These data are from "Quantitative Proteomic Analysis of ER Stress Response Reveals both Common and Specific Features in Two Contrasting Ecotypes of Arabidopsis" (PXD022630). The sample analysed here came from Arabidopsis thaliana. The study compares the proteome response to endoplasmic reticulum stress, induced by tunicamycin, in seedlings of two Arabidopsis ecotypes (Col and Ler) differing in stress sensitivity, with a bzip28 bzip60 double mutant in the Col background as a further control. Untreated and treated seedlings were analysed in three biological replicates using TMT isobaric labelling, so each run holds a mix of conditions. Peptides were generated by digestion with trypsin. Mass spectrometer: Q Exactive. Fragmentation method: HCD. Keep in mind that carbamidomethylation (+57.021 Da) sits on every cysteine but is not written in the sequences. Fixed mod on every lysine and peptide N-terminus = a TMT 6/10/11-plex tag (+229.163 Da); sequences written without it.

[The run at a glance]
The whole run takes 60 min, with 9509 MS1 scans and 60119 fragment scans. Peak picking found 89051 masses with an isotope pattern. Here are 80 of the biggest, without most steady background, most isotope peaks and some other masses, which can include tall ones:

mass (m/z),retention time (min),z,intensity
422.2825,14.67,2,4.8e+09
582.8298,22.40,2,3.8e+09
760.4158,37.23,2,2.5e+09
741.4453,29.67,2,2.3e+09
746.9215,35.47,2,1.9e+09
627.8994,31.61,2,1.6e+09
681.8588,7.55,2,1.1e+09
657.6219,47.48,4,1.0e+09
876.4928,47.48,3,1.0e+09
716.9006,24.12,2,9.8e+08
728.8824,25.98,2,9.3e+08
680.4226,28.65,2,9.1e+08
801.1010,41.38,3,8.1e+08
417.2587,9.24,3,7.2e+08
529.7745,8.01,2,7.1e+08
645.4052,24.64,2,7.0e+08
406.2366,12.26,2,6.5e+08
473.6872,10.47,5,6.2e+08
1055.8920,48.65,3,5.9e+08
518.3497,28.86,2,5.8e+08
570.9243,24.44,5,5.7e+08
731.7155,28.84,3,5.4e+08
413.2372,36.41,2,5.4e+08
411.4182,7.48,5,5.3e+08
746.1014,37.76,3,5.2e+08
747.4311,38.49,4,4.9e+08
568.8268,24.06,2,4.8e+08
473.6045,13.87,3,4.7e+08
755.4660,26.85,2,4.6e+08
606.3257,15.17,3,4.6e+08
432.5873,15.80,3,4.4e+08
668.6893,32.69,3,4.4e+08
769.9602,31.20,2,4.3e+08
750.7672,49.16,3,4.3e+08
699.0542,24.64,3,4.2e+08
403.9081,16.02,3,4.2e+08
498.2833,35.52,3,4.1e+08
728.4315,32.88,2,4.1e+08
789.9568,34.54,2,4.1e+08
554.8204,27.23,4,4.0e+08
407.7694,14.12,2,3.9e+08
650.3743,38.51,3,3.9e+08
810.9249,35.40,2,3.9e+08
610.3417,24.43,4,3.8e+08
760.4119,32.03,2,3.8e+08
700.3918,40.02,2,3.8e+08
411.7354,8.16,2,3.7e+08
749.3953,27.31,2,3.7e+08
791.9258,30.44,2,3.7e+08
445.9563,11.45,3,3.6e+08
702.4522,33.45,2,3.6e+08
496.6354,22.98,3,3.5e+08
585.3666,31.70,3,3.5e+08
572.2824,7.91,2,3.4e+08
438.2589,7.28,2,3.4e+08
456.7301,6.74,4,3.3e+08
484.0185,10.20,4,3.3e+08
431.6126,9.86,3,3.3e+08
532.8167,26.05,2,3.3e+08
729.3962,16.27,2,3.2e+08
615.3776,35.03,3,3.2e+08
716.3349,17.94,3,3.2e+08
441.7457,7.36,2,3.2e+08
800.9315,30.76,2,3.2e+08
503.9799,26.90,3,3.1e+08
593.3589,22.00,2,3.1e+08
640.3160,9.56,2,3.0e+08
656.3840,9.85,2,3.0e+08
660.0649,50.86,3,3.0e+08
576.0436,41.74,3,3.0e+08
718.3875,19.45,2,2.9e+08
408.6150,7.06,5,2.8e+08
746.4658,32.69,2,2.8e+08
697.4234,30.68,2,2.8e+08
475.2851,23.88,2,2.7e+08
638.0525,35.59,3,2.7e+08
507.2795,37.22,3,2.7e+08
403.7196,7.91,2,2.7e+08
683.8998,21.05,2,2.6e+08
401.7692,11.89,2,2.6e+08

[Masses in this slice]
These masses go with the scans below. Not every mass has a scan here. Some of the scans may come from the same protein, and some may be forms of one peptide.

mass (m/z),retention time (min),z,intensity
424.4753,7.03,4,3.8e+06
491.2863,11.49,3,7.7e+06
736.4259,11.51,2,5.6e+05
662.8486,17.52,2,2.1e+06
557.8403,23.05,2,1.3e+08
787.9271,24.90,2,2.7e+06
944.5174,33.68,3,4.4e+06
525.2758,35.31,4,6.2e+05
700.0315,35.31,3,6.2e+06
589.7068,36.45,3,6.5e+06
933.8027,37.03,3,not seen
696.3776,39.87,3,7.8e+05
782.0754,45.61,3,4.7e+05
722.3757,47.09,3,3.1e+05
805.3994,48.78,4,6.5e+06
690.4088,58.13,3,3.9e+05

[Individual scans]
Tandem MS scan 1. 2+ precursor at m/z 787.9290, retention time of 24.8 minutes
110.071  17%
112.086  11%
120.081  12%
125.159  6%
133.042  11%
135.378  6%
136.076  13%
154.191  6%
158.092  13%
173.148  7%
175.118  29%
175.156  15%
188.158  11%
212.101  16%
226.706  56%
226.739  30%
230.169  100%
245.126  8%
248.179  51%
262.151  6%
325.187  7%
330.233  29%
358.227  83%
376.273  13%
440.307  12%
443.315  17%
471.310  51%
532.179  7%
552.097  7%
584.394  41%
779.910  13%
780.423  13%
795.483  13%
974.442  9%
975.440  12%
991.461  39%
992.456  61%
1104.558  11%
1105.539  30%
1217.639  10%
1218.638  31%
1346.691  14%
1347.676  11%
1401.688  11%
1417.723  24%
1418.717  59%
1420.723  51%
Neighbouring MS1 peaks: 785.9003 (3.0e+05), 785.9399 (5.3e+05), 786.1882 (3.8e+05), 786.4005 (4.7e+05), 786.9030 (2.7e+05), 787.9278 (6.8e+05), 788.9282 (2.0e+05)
Fragment annotation:
| m/z | ion |
|---|---|
| 175.118 | y1 |
| 262.151 | y2 |
| 991.461 | y9 |
| 1104.558 | y10 |
| 1217.639 | y11 |
| 358.227 | b1 |
| 471.310 | b2 |
| 584.394 | b3 |
| 795.483 | b5 |
| 158.092 | y1-17 |
| 245.126 | y2-17 |
| 974.442 | y9-17 |
| 330.233 | a1 |
| 443.315 | a2 |
| 325.187 | int LPN |
| 112.086 | imm. R-17 |
| 133.042 | imm. C(cam) |
| 230.169 | cleaved tag |
Match: QILPNLCASSSR
Conf.: 99%
Protein: GDSL esterase/lipase At1g28660 (At1g28660, Q9FPE4)

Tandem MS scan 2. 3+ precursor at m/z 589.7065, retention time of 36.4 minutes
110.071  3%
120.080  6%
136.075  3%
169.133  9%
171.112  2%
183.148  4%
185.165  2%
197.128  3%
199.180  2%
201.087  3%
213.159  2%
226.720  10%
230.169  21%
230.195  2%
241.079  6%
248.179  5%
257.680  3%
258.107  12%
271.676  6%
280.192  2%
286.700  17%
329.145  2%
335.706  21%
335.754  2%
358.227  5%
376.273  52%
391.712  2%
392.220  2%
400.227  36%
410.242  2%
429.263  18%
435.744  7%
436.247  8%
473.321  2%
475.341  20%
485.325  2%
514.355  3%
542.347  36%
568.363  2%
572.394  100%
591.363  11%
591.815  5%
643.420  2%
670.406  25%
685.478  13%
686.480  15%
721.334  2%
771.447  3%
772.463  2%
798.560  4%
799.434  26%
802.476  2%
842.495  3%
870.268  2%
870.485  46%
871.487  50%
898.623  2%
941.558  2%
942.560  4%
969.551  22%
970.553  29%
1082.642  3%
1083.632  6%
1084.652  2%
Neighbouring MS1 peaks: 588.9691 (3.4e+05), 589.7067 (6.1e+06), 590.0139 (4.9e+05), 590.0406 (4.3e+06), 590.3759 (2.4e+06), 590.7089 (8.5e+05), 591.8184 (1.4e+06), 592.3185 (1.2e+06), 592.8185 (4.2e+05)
Fragment annotation:
| m/z | ion |
|---|---|
| 376.273 | y1 |
| 475.341 | y2 |
| 572.394 | y3 |
| 286.700 | y3(2+) |
| 685.478 | y4 |
| 798.560 | y5 |
| 358.227 | b1 |
| 429.263 | b2 |
| 542.347 | b3 |
| 670.406 | b4 |
| 870.485 | b6 |
| 969.551 | b7 |
| 1082.642 | b8 |
| 514.355 | a3 |
| 842.495 | a6 |
| 941.558 | a7 |
| 169.133 | int PV-28 |
| 171.112 | int AV |
| 185.165 | int VI-28 |
| 197.128 | int PV |
| 201.087 | int EA |
| 213.159 | int VI |
| 258.107 | int QE |
| 329.145 | int QEA |
| 230.169 | cleaved tag |
| 871.487 | b6 iso1 |
Match: QALQEAVILPVK
Conf.: 99%
Protein: Protein SUPPRESSOR OF K(+) TRANSPORT GROWTH DEFECT 1 (SKD1, Q9ZNT0)

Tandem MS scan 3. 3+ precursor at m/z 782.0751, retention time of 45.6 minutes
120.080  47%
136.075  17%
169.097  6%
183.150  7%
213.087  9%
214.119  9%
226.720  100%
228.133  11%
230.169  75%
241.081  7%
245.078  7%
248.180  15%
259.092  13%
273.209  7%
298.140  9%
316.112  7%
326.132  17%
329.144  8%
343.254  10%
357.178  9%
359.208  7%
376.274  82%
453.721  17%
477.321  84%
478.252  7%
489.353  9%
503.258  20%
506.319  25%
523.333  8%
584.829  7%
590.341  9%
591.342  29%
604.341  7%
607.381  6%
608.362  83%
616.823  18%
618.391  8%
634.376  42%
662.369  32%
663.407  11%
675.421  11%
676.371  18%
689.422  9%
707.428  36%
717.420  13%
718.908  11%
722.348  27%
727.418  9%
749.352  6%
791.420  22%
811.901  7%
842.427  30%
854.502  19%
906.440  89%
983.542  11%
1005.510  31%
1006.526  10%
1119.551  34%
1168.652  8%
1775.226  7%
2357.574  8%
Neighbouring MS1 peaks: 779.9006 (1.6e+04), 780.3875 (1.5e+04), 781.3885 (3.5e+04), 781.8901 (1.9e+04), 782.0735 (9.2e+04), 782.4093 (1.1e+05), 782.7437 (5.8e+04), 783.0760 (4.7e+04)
Fragment annotation:
| m/z | ion |
|---|---|
| 376.274 | y1 |
| 477.321 | y2 |
| 608.362 | y3 |
| 707.428 | y4 |
| 854.502 | y5 |
| 983.542 | y6 |
| 478.252 | b2 |
| 591.342 | b3 |
| 662.369 | b4 |
| 791.420 | b5 |
| 906.440 | b6 |
| 1005.510 | b7 |
| 1119.551 | b8 |
| 689.422 | y4-18 |
| 727.418 | b5-64 |
| 1168.652 | b9-64 |
| 634.376 | a4 |
| 214.119 | int VN |
| 228.133 | int NL |
| 241.081 | int EE-18 |
| 245.078 | int ED |
| 259.092 | int EE |
| 316.112 | int AED |
| 329.144 | int DVN |
| 357.178 | int NLE |
| 120.080 | imm. F |
| 230.169 | cleaved tag |
| 1006.526 | b7 iso1 |
Match: M(+15.99)TLAEDVNLEEFVMTK
Conf.: 98%
Protein: 26S proteasome regulatory subunit 4 homolog B (RPT2B, Q9SL67)

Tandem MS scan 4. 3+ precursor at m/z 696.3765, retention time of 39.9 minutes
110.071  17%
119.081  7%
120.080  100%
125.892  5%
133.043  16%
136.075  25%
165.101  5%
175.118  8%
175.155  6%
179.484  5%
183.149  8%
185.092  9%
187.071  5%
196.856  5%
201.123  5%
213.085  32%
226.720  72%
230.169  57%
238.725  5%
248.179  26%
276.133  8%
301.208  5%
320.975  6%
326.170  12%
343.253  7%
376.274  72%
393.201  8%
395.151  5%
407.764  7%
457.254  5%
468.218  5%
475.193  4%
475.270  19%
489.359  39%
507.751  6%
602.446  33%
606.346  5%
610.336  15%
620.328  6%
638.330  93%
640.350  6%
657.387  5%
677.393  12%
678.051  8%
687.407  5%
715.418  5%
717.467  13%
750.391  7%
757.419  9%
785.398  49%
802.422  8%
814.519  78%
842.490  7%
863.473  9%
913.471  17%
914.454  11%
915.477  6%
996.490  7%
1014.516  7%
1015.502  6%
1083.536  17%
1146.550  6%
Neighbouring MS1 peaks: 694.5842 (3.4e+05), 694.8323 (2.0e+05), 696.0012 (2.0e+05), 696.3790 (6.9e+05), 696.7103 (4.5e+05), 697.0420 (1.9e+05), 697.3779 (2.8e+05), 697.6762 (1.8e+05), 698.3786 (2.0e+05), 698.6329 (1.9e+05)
Fragment annotation:
| m/z | ion |
|---|---|
| 376.274 | y1 |
| 489.359 | y2 |
| 602.446 | y3 |
| 717.467 | y4 |
| 814.519 | y5 |
| 407.764 | y5(2+) |
| 301.208 | b1 |
| 475.270 | b3 |
| 638.330 | b4 |
| 785.398 | b5 |
| 913.471 | b6 |
| 1014.516 | b7 |
| 457.254 | b3-18 |
| 620.328 | b4-18 |
| 996.490 | b7-18 |
| 610.336 | a4 |
| 185.092 | int PD-28 |
| 213.085 | int PD |
| 276.133 | int FQ |
| 326.170 | int PDL |
| 120.080 | imm. F |
| 133.043 | imm. C(cam) |
| 136.075 | imm. Y |
| 230.169 | cleaved tag |
Match: ASSYFQTCVPDLLK
Conf.: 99%
Protein: Nuclear pore complex protein NUP93B (NUP93B, F4J284)

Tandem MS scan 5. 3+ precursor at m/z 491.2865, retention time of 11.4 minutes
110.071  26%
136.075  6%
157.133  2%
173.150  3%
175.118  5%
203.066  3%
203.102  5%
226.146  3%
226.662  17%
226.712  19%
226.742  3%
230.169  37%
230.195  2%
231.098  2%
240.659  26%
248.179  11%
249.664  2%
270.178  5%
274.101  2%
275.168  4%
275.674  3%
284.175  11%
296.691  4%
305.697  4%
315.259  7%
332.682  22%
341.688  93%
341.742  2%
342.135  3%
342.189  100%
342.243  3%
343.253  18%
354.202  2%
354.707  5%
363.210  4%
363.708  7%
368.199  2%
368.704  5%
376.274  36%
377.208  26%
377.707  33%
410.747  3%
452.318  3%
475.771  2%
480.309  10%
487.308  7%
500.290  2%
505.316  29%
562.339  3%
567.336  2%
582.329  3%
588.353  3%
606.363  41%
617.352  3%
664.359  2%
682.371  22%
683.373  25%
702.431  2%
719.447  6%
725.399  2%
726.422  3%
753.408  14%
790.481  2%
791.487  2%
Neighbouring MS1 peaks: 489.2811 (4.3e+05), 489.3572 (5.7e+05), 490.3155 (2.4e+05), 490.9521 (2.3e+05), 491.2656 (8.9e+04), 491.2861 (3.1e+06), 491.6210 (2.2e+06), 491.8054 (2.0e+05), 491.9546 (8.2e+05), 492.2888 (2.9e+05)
Fragment annotation:
| m/z | ion |
|---|---|
| 376.274 | y1 |
| 505.316 | y2 |
| 606.363 | y3 |
| 719.447 | y4 |
| 790.481 | y5 |
| 343.253 | b1 |
| 480.309 | b2 |
| 240.659 | b2(2+) |
| 567.336 | b3 |
| 284.175 | b3(2+) |
| 682.371 | b4 |
| 341.688 | b4(2+) |
| 753.408 | b5 |
| 377.208 | b5(2+) |
| 487.308 | y2-18 |
| 588.353 | y3-18 |
| 275.168 | b3-18(2+) |
| 664.359 | b4-18 |
| 332.682 | b4-18(2+) |
| 368.199 | b5-18(2+) |
| 315.259 | a1 |
| 452.318 | a2 |
| 203.066 | int SD |
| 203.102 | int TE-28 |
| 231.098 | int TE |
| 274.101 | int SDA |
| 110.071 | imm. H |
| 230.169 | cleaved tag |
Match: IHSDALTEK
Conf.: 99%
Protein: MICOS complex subunit MIC60, mitochondrial (MIC60, Q9ASV5)

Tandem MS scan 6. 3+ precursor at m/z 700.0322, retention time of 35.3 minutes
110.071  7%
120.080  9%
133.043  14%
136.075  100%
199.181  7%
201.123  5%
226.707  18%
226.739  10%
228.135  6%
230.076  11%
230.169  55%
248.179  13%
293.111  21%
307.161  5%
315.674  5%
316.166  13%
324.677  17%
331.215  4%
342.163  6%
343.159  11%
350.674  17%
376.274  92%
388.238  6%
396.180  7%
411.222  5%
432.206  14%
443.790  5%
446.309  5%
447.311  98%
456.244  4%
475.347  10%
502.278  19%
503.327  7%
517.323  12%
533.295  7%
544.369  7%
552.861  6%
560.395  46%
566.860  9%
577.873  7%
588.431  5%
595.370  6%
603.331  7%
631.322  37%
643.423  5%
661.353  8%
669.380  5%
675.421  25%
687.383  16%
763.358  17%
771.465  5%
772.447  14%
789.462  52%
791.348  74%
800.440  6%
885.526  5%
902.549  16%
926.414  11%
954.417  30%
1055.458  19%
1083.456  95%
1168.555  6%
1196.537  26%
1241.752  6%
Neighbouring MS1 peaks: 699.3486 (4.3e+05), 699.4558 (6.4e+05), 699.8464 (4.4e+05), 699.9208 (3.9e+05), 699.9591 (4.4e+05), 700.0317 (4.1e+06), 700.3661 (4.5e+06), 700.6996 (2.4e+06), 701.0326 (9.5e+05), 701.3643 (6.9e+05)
Fragment annotation:
| m/z | ion |
|---|---|
| 376.274 | y1 |
| 447.311 | y2 |
| 560.395 | y3 |
| 675.421 | y4 |
| 789.462 | y5 |
| 902.549 | y6 |
| 331.215 | b1 |
| 388.238 | b2 |
| 502.278 | b3 |
| 631.322 | b4 |
| 791.348 | b5 |
| 954.417 | b6 |
| 1083.456 | b7 |
| 1196.537 | b8 |
| 885.526 | y6-17 |
| 603.331 | a4 |
| 763.358 | a5 |
| 926.414 | a6 |
| 1055.458 | a7 |
| 1168.555 | a8 |
| 228.135 | int LN |
| 230.076 | int ND |
| 293.111 | int YE |
| 343.159 | int LND |
| 456.244 | int LLND |
| 133.043 | imm. C(cam) |
| 136.075 | imm. Y |
| 230.169 | cleaved tag |
Match: TGNECYELLNDLAK
Conf.: 99%
Protein: hypothetical protein (AT9943_LOCUS11003, A0A7G2ENZ5)

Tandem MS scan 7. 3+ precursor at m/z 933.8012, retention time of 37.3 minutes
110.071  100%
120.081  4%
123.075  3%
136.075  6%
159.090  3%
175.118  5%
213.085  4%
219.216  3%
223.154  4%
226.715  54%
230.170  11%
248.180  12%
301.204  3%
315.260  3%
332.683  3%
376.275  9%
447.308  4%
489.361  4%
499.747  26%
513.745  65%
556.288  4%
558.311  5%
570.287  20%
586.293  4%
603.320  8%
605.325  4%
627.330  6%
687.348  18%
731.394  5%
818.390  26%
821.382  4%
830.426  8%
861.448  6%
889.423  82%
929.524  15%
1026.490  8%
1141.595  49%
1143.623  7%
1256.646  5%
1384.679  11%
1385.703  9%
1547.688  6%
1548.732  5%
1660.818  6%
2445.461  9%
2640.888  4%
Fragment annotation:
| m/z | ion |
|---|---|
| 175.118 | y1 |
| 603.320 | y5 |
| 731.394 | y6 |
| 929.524 | y8 |
| 1141.595 | y10 |
| 1256.646 | y11 |
| 1384.679 | y13 |
| 1660.818 | y15 |
| 301.204 | b1 |
| 558.311 | b3 |
| 687.348 | b4 |
| 818.390 | b5 |
| 889.423 | b6 |
| 1026.490 | b7 |
| 513.745 | b7(2+) |
| 570.287 | b8(2+) |
| 586.293 | y5-17 |
| 821.382 | b13-17(2+) |
| 213.085 | int DP |
| 110.071 | imm. H |
| 136.075 | imm. Y |
| 230.170 | cleaved tag |
| 1385.703 | y13 iso1 |
Match: AQEEMAHLLYGADPDVVQPMTVR
Conf.: 99%
Protein: hypothetical protein (AT9943_LOCUS11003, A0A7G2ENZ5)

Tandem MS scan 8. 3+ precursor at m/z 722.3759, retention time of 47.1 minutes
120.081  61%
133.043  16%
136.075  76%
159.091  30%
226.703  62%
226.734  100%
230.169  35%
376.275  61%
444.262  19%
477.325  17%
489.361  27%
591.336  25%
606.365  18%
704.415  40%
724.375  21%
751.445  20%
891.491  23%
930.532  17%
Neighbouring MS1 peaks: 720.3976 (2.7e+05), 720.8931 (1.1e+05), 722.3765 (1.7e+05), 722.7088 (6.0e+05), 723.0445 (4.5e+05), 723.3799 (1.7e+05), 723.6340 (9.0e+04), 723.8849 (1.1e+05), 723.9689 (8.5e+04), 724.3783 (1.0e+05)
Fragment annotation:
| m/z | ion |
|---|---|
| 376.275 | y1 |
| 477.325 | y2 |
| 606.365 | y3 |
| 444.262 | b2 |
| 591.336 | b3 |
| 704.415 | b4 |
| 120.081 | imm. F |
| 136.075 | imm. Y |
| 159.091 | imm. W |
| 230.169 | cleaved tag |
Match: VDFIWYYEDVETK
Conf.: 95%
Protein: Uncharacterized protein At4g14100 (At4g14100, Q67YC9)

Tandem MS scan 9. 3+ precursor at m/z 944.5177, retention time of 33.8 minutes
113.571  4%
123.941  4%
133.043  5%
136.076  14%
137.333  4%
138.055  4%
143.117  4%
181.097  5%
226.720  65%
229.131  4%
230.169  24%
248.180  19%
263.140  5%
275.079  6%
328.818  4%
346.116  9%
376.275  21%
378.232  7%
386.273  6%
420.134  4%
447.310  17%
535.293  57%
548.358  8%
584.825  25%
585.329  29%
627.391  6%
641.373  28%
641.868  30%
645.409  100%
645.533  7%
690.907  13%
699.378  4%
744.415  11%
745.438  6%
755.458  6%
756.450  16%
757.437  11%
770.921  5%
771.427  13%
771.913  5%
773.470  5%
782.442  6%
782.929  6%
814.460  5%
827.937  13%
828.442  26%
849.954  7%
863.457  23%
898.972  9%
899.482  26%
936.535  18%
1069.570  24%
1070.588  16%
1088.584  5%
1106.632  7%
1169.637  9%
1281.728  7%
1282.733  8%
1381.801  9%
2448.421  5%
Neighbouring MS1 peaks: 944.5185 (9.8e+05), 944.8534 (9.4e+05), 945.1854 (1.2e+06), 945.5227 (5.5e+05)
Fragment annotation:
| m/z | ion |
|---|---|
| 376.275 | y1 |
| 447.310 | y2 |
| 548.358 | y3 |
| 645.409 | y4 |
| 773.470 | y5 |
| 936.535 | y6 |
| 1106.632 | y8 |
| 386.273 | b1 |
| 744.415 | b4 |
| 1069.570 | b7 |
| 535.293 | b7(2+) |
| 584.825 | b8(2+) |
| 1281.728 | b9 |
| 641.373 | b9(2+) |
| 690.907 | b10(2+) |
| 770.921 | b11(2+) |
| 827.937 | b12(2+) |
| 863.457 | b13(2+) |
| 898.972 | b14(2+) |
| 627.391 | y4-18 |
| 755.458 | y5-18 |
| 756.450 | y5-17 |
| 378.232 | y5-18(2+) |
| 263.140 | int VY |
| 275.079 | int CN |
| 346.116 | int CNA |
| 133.043 | imm. C(cam) |
| 136.076 | imm. Y |
| 230.169 | cleaved tag |
| 585.329 | b8(2+) iso1 |
| 641.868 | b9(2+) iso1 |
| 828.442 | b12(2+) iso1 |
| 1070.588 | b7 iso1 |
| 1282.733 | b9 iso1 |
Match: RTEQPLDVLVCNAAVYQPTAK
Conf.: 99%
Protein: Protochlorophyllide reductase C, chloroplastic (PORC, O48741)

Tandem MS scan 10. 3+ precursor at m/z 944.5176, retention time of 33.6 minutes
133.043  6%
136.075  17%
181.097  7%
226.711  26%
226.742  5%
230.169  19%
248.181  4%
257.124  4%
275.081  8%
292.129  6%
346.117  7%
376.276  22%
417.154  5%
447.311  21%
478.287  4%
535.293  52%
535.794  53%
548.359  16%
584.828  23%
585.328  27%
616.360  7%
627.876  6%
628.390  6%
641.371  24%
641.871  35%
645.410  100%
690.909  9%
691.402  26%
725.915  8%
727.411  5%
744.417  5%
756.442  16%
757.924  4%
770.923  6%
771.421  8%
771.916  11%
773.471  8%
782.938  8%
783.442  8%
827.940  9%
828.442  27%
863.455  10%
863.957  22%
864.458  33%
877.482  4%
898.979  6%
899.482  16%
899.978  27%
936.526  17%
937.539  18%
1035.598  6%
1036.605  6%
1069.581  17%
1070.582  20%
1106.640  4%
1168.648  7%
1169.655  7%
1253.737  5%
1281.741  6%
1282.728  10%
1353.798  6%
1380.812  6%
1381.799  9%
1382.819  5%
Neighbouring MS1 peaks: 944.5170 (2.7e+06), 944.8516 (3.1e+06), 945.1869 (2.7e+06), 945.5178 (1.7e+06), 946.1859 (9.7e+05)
The same precursor as scan 9 and at about the same time. Recurring here: scan 9's b14(2+), y1, y2, y3, y4, y5, y6 and y8.
Fragment annotation:
| m/z | ion |
|---|---|
| 376.276 | y1 |
| 447.311 | y2 |
| 548.359 | y3 |
| 645.410 | y4 |
| 773.471 | y5 |
| 936.526 | y6 |
| 1035.598 | y7 |
| 1106.640 | y8 |
| 616.360 | b3 |
| 744.417 | b4 |
| 1069.581 | b7 |
| 535.293 | b7(2+) |
| 1168.648 | b8 |
| 584.828 | b8(2+) |
| 1281.741 | b9 |
| 641.371 | b9(2+) |
| 1380.812 | b10 |
| 690.909 | b10(2+) |
| 770.923 | b11(2+) |
| 827.940 | b12(2+) |
| 863.455 | b13(2+) |
| 898.979 | b14(2+) |
| 628.390 | y4-17 |
| 756.442 | y5-17 |
| 937.539 | b6-17 |
| 1253.737 | a9 |
| 257.124 | int NAA |
| 275.081 | int CN |
| 292.129 | int YQ |
| 346.117 | int CNA |
| 417.154 | int CNAA |
| 133.043 | imm. C(cam) |
| 136.075 | imm. Y |
| 230.169 | cleaved tag |
| 535.794 | b7(2+) iso1 |
| 585.328 | b8(2+) iso1 |
| 641.871 | b9(2+) iso1 |
| 771.421 | b11(2+) iso1 |
| 771.916 | b11(2+) iso2 |
| 1036.605 | y7 iso1 |
| 1070.582 | b7 iso1 |
| 1169.655 | b8 iso1 |
| 1282.728 | b9 iso1 |
| 1381.799 | b10 iso1 |
| 1382.819 | b10 iso2 |
Match: RTEQPLDVLVCNAAVYQPTAK
Conf.: 99%
Protein: Protochlorophyllide reductase C, chloroplastic (PORC, O48741)

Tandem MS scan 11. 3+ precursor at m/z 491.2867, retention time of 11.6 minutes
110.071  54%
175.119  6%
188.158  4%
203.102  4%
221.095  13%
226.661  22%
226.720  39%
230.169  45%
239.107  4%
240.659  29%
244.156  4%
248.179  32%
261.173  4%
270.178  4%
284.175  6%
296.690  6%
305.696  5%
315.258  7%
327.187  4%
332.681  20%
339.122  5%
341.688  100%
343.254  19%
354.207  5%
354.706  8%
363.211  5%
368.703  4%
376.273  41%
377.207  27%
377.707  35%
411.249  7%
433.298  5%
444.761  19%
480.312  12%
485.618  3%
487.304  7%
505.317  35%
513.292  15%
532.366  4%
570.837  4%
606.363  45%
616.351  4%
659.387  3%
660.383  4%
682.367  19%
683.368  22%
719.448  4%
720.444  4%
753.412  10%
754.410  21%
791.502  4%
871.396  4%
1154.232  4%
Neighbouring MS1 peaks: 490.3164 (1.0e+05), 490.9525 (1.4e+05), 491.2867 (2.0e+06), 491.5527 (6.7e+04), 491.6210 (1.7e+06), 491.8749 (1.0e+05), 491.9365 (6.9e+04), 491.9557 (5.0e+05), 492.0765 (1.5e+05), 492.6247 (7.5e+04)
The same precursor as scan 5 and at about the same time. Recurring here: that scan's b4, b4(2+), b5, b5(2+), y1, y2, y3 and y4.
Fragment annotation:
| m/z | ion |
|---|---|
| 376.273 | y1 |
| 505.317 | y2 |
| 606.363 | y3 |
| 719.448 | y4 |
| 343.254 | b1 |
| 480.312 | b2 |
| 240.659 | b2(2+) |
| 284.175 | b3(2+) |
| 682.367 | b4 |
| 341.688 | b4(2+) |
| 753.412 | b5 |
| 377.207 | b5(2+) |
| 487.304 | y2-18 |
| 244.156 | y2-18(2+) |
| 332.681 | b4-18(2+) |
| 315.258 | a1 |
| 485.618 | parent-17(3+) |
| 110.071 | imm. H |
| 230.169 | cleaved tag |
Match: IHSDALTEK
Conf.: 99%
Protein: MICOS complex subunit MIC60, mitochondrial (MIC60, Q9ASV5)

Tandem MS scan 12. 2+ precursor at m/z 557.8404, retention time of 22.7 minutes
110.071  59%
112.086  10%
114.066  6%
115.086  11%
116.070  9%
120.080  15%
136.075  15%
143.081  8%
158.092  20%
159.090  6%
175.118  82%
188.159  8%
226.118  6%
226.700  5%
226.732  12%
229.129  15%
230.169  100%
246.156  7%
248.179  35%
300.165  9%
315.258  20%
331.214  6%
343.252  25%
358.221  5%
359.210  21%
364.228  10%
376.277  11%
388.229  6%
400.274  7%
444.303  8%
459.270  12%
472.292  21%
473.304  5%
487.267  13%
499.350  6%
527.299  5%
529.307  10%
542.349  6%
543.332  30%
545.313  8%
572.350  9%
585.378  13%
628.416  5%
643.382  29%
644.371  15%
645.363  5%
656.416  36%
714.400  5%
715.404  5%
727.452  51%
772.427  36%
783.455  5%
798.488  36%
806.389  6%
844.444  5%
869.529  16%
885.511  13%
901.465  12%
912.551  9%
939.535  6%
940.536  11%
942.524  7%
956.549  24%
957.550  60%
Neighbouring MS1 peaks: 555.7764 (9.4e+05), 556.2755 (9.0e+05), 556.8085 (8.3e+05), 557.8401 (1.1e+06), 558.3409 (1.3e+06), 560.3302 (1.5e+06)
Fragment annotation:
| m/z | ion |
|---|---|
| 175.118 | y1 |
| 246.156 | y2 |
| 388.229 | y4 |
| 459.270 | y5 |
| 572.350 | y6 |
| 643.382 | y7 |
| 772.427 | y8 |
| 343.252 | b1 |
| 472.292 | b2 |
| 543.332 | b3 |
| 656.416 | b4 |
| 727.452 | b5 |
| 798.488 | b6 |
| 869.529 | b7 |
| 158.092 | y1-17 |
| 229.129 | y2-17 |
| 300.165 | y3-17 |
| 315.258 | a1 |
| 444.303 | a2 |
| 628.416 | a4 |
| 115.086 | int AA-28 |
| 143.081 | int AA |
| 112.086 | imm. R-17 |
| 230.169 | cleaved tag |
| 473.304 | b2 iso1 |
Match: IEALAAAAR
Conf.: 99%
Protein: Large ribosomal subunit protein uL18c (RPL18, Q9SX68)

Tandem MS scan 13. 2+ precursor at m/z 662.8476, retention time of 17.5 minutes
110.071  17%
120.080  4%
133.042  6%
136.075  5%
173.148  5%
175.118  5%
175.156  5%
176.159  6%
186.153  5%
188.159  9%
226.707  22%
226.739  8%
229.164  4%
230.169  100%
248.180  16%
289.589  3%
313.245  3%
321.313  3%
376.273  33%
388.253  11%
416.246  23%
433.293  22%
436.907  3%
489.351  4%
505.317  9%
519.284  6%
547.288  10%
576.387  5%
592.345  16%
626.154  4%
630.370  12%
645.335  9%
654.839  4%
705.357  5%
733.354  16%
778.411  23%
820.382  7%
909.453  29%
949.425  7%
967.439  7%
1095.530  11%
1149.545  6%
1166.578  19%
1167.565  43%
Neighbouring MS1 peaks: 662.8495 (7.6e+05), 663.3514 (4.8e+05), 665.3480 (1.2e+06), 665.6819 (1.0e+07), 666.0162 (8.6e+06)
Fragment annotation:
| m/z | ion |
|---|---|
| 376.273 | y1 |
| 505.317 | y2 |
| 592.345 | y3 |
| 778.411 | y5 |
| 909.453 | y6 |
| 416.246 | b1 |
| 547.288 | b2 |
| 733.354 | b4 |
| 820.382 | b5 |
| 949.425 | b6 |
| 388.253 | a1 |
| 705.357 | a4 |
| 230.169 | cleaved tag |
Match: WMGESEK
Conf.: 99%
Protein: Protein SUPPRESSOR OF K(+) TRANSPORT GROWTH DEFECT 1 (SKD1, Q9ZNT0)

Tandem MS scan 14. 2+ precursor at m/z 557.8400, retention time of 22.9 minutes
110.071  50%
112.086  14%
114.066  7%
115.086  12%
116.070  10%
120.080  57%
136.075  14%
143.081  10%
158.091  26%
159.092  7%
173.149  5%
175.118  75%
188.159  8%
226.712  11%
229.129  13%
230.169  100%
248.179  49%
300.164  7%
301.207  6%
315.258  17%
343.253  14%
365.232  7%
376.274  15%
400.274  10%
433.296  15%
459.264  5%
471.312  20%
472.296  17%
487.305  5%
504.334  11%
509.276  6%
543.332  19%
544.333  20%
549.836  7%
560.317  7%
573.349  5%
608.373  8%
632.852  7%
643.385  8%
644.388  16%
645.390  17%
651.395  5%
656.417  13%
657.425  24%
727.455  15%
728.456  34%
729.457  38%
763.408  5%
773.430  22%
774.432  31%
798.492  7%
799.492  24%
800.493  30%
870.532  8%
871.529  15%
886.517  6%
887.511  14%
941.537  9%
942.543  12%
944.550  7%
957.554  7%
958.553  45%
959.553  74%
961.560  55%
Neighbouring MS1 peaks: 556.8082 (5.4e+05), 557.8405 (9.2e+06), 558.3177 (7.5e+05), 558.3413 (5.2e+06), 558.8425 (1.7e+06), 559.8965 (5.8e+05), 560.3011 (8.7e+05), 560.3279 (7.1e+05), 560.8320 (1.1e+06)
Same precursor as scan 12 and at about the same time. Shared peaks include scan 12's b2, b3, b4, b5, b6, y1, y5 and y7.
Fragment annotation:
| m/z | ion |
|---|---|
| 175.118 | y1 |
| 459.264 | y5 |
| 643.385 | y7 |
| 343.253 | b1 |
| 472.296 | b2 |
| 543.332 | b3 |
| 656.417 | b4 |
| 727.455 | b5 |
| 798.492 | b6 |
| 158.091 | y1-17 |
| 229.129 | y2-17 |
| 300.164 | y3-17 |
| 315.258 | a1 |
| 112.086 | imm. R-17 |
| 230.169 | cleaved tag |
| 159.092 | y1-17 iso1 |
Match: IEALAAAAR
Conf.: 99%
Protein: Large ribosomal subunit protein uL18c (RPL18, Q9SX68)

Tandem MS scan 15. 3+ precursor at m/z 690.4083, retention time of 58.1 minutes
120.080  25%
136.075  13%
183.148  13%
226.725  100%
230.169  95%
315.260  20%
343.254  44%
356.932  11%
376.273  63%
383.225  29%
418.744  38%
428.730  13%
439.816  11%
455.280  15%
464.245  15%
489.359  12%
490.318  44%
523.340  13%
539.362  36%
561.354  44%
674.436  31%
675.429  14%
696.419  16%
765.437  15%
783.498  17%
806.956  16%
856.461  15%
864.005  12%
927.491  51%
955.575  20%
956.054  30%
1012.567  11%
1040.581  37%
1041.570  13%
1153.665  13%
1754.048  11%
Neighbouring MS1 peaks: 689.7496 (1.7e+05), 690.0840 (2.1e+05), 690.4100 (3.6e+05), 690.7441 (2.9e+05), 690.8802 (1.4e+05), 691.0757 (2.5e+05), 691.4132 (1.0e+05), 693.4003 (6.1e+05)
Fragment annotation:
| m/z | ion |
|---|---|
| 376.273 | y1 |
| 490.318 | y2 |
| 561.354 | y3 |
| 674.436 | y4 |
| 455.280 | b2 |
| 696.419 | b4 |
| 856.461 | b5 |
| 927.491 | b6 |
| 1040.581 | b7 |
| 1153.665 | b8 |
| 1012.567 | a7 |
| 230.169 | cleaved tag |
| 675.429 | y4 iso1 |
| 1041.570 | b7 iso1 |
Match: PQQLCALLLEIANK
Conf.: 99%
Protein: Methylesterase 3 (MES3, O80477)

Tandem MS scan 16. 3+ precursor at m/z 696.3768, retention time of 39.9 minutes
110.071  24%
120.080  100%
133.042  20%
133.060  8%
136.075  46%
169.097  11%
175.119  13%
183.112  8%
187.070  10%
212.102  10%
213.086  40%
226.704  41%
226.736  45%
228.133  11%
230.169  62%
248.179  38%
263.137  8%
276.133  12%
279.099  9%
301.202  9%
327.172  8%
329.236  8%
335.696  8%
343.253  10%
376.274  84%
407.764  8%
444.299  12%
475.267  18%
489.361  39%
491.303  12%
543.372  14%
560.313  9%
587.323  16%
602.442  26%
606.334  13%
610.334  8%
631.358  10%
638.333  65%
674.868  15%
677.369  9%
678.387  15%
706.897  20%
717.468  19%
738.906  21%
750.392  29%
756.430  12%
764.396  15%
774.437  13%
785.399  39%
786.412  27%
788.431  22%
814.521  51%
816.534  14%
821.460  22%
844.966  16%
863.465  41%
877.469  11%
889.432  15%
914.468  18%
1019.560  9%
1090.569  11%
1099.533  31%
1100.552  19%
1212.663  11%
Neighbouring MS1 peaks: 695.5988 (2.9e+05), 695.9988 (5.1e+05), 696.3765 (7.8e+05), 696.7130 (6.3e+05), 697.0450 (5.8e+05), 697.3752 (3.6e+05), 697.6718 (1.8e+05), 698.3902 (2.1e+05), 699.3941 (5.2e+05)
Same precursor as scan 4 and at about the same time. Recurring here: scan 4's b4, b5, y1, y2, y3, y4, y5 and y5(2+).
Fragment annotation:
| m/z | ion |
|---|---|
| 376.274 | y1 |
| 489.361 | y2 |
| 602.442 | y3 |
| 717.468 | y4 |
| 814.521 | y5 |
| 407.764 | y5(2+) |
| 301.202 | b1 |
| 475.267 | b3 |
| 638.333 | b4 |
| 785.399 | b5 |
| 610.334 | a4 |
| 120.080 | imm. F |
| 133.042 | imm. C(cam) |
| 136.075 | imm. Y |
| 230.169 | cleaved tag |
| 786.412 | b5 iso1 |
Match: ASSYFQTCVPDLLK
Conf.: 99%
Protein: Nuclear pore complex protein NUP93B (NUP93B, F4J284)

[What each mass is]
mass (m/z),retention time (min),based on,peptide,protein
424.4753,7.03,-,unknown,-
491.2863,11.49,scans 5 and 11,IHSDALTEK,MIC60
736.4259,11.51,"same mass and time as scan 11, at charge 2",IHSDALTEK,MIC60
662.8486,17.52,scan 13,WMGESEK,SKD1
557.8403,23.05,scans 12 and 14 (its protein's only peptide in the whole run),IEALAAAAR,RPL18 (rests on one peptide)
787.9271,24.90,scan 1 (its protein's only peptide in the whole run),QILPNLCASSSR,At1g28660 (rests on one peptide)
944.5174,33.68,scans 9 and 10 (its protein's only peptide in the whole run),RTEQPLDVLVCNAAVYQPTAK,PORC (rests on one peptide)
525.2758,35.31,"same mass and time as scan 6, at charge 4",TGNECYELLNDLAK,hypothetical protein (A0A7G2ENZ5)
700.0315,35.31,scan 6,TGNECYELLNDLAK,hypothetical protein (A0A7G2ENZ5)
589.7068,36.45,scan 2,QALQEAVILPVK,SKD1
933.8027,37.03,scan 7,AQEEMAHLLYGADPDVVQPMTVR,hypothetical protein (A0A7G2ENZ5)
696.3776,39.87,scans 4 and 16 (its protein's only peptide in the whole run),ASSYFQTCVPDLLK,NUP93B (rests on one peptide)
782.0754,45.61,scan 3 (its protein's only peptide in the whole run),M(+15.99)TLAEDVNLEEFVMTK,RPT2B (rests on one peptide)
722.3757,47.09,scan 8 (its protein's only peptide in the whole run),VDFIWYYEDVETK,At4g14100 (rests on one peptide)
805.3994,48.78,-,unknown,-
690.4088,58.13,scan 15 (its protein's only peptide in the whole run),PQQLCALLLEIANK,MES3 (rests on one peptide)

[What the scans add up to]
- Scans 2 and 13: 2 peptides of Protein SUPPRESSOR OF K(+) TRANSPORT GROWTH DEFECT 1 (SKD1, Q9ZNT0). These scans cover residues 142-153 and 205-211 of its 435 residues.
- Scans 6 and 7: 2 peptides of hypothetical protein (AT9943_LOCUS11003, A0A7G2ENZ5). These scans cover residues 203-216 and 310-332 of its 370 residues.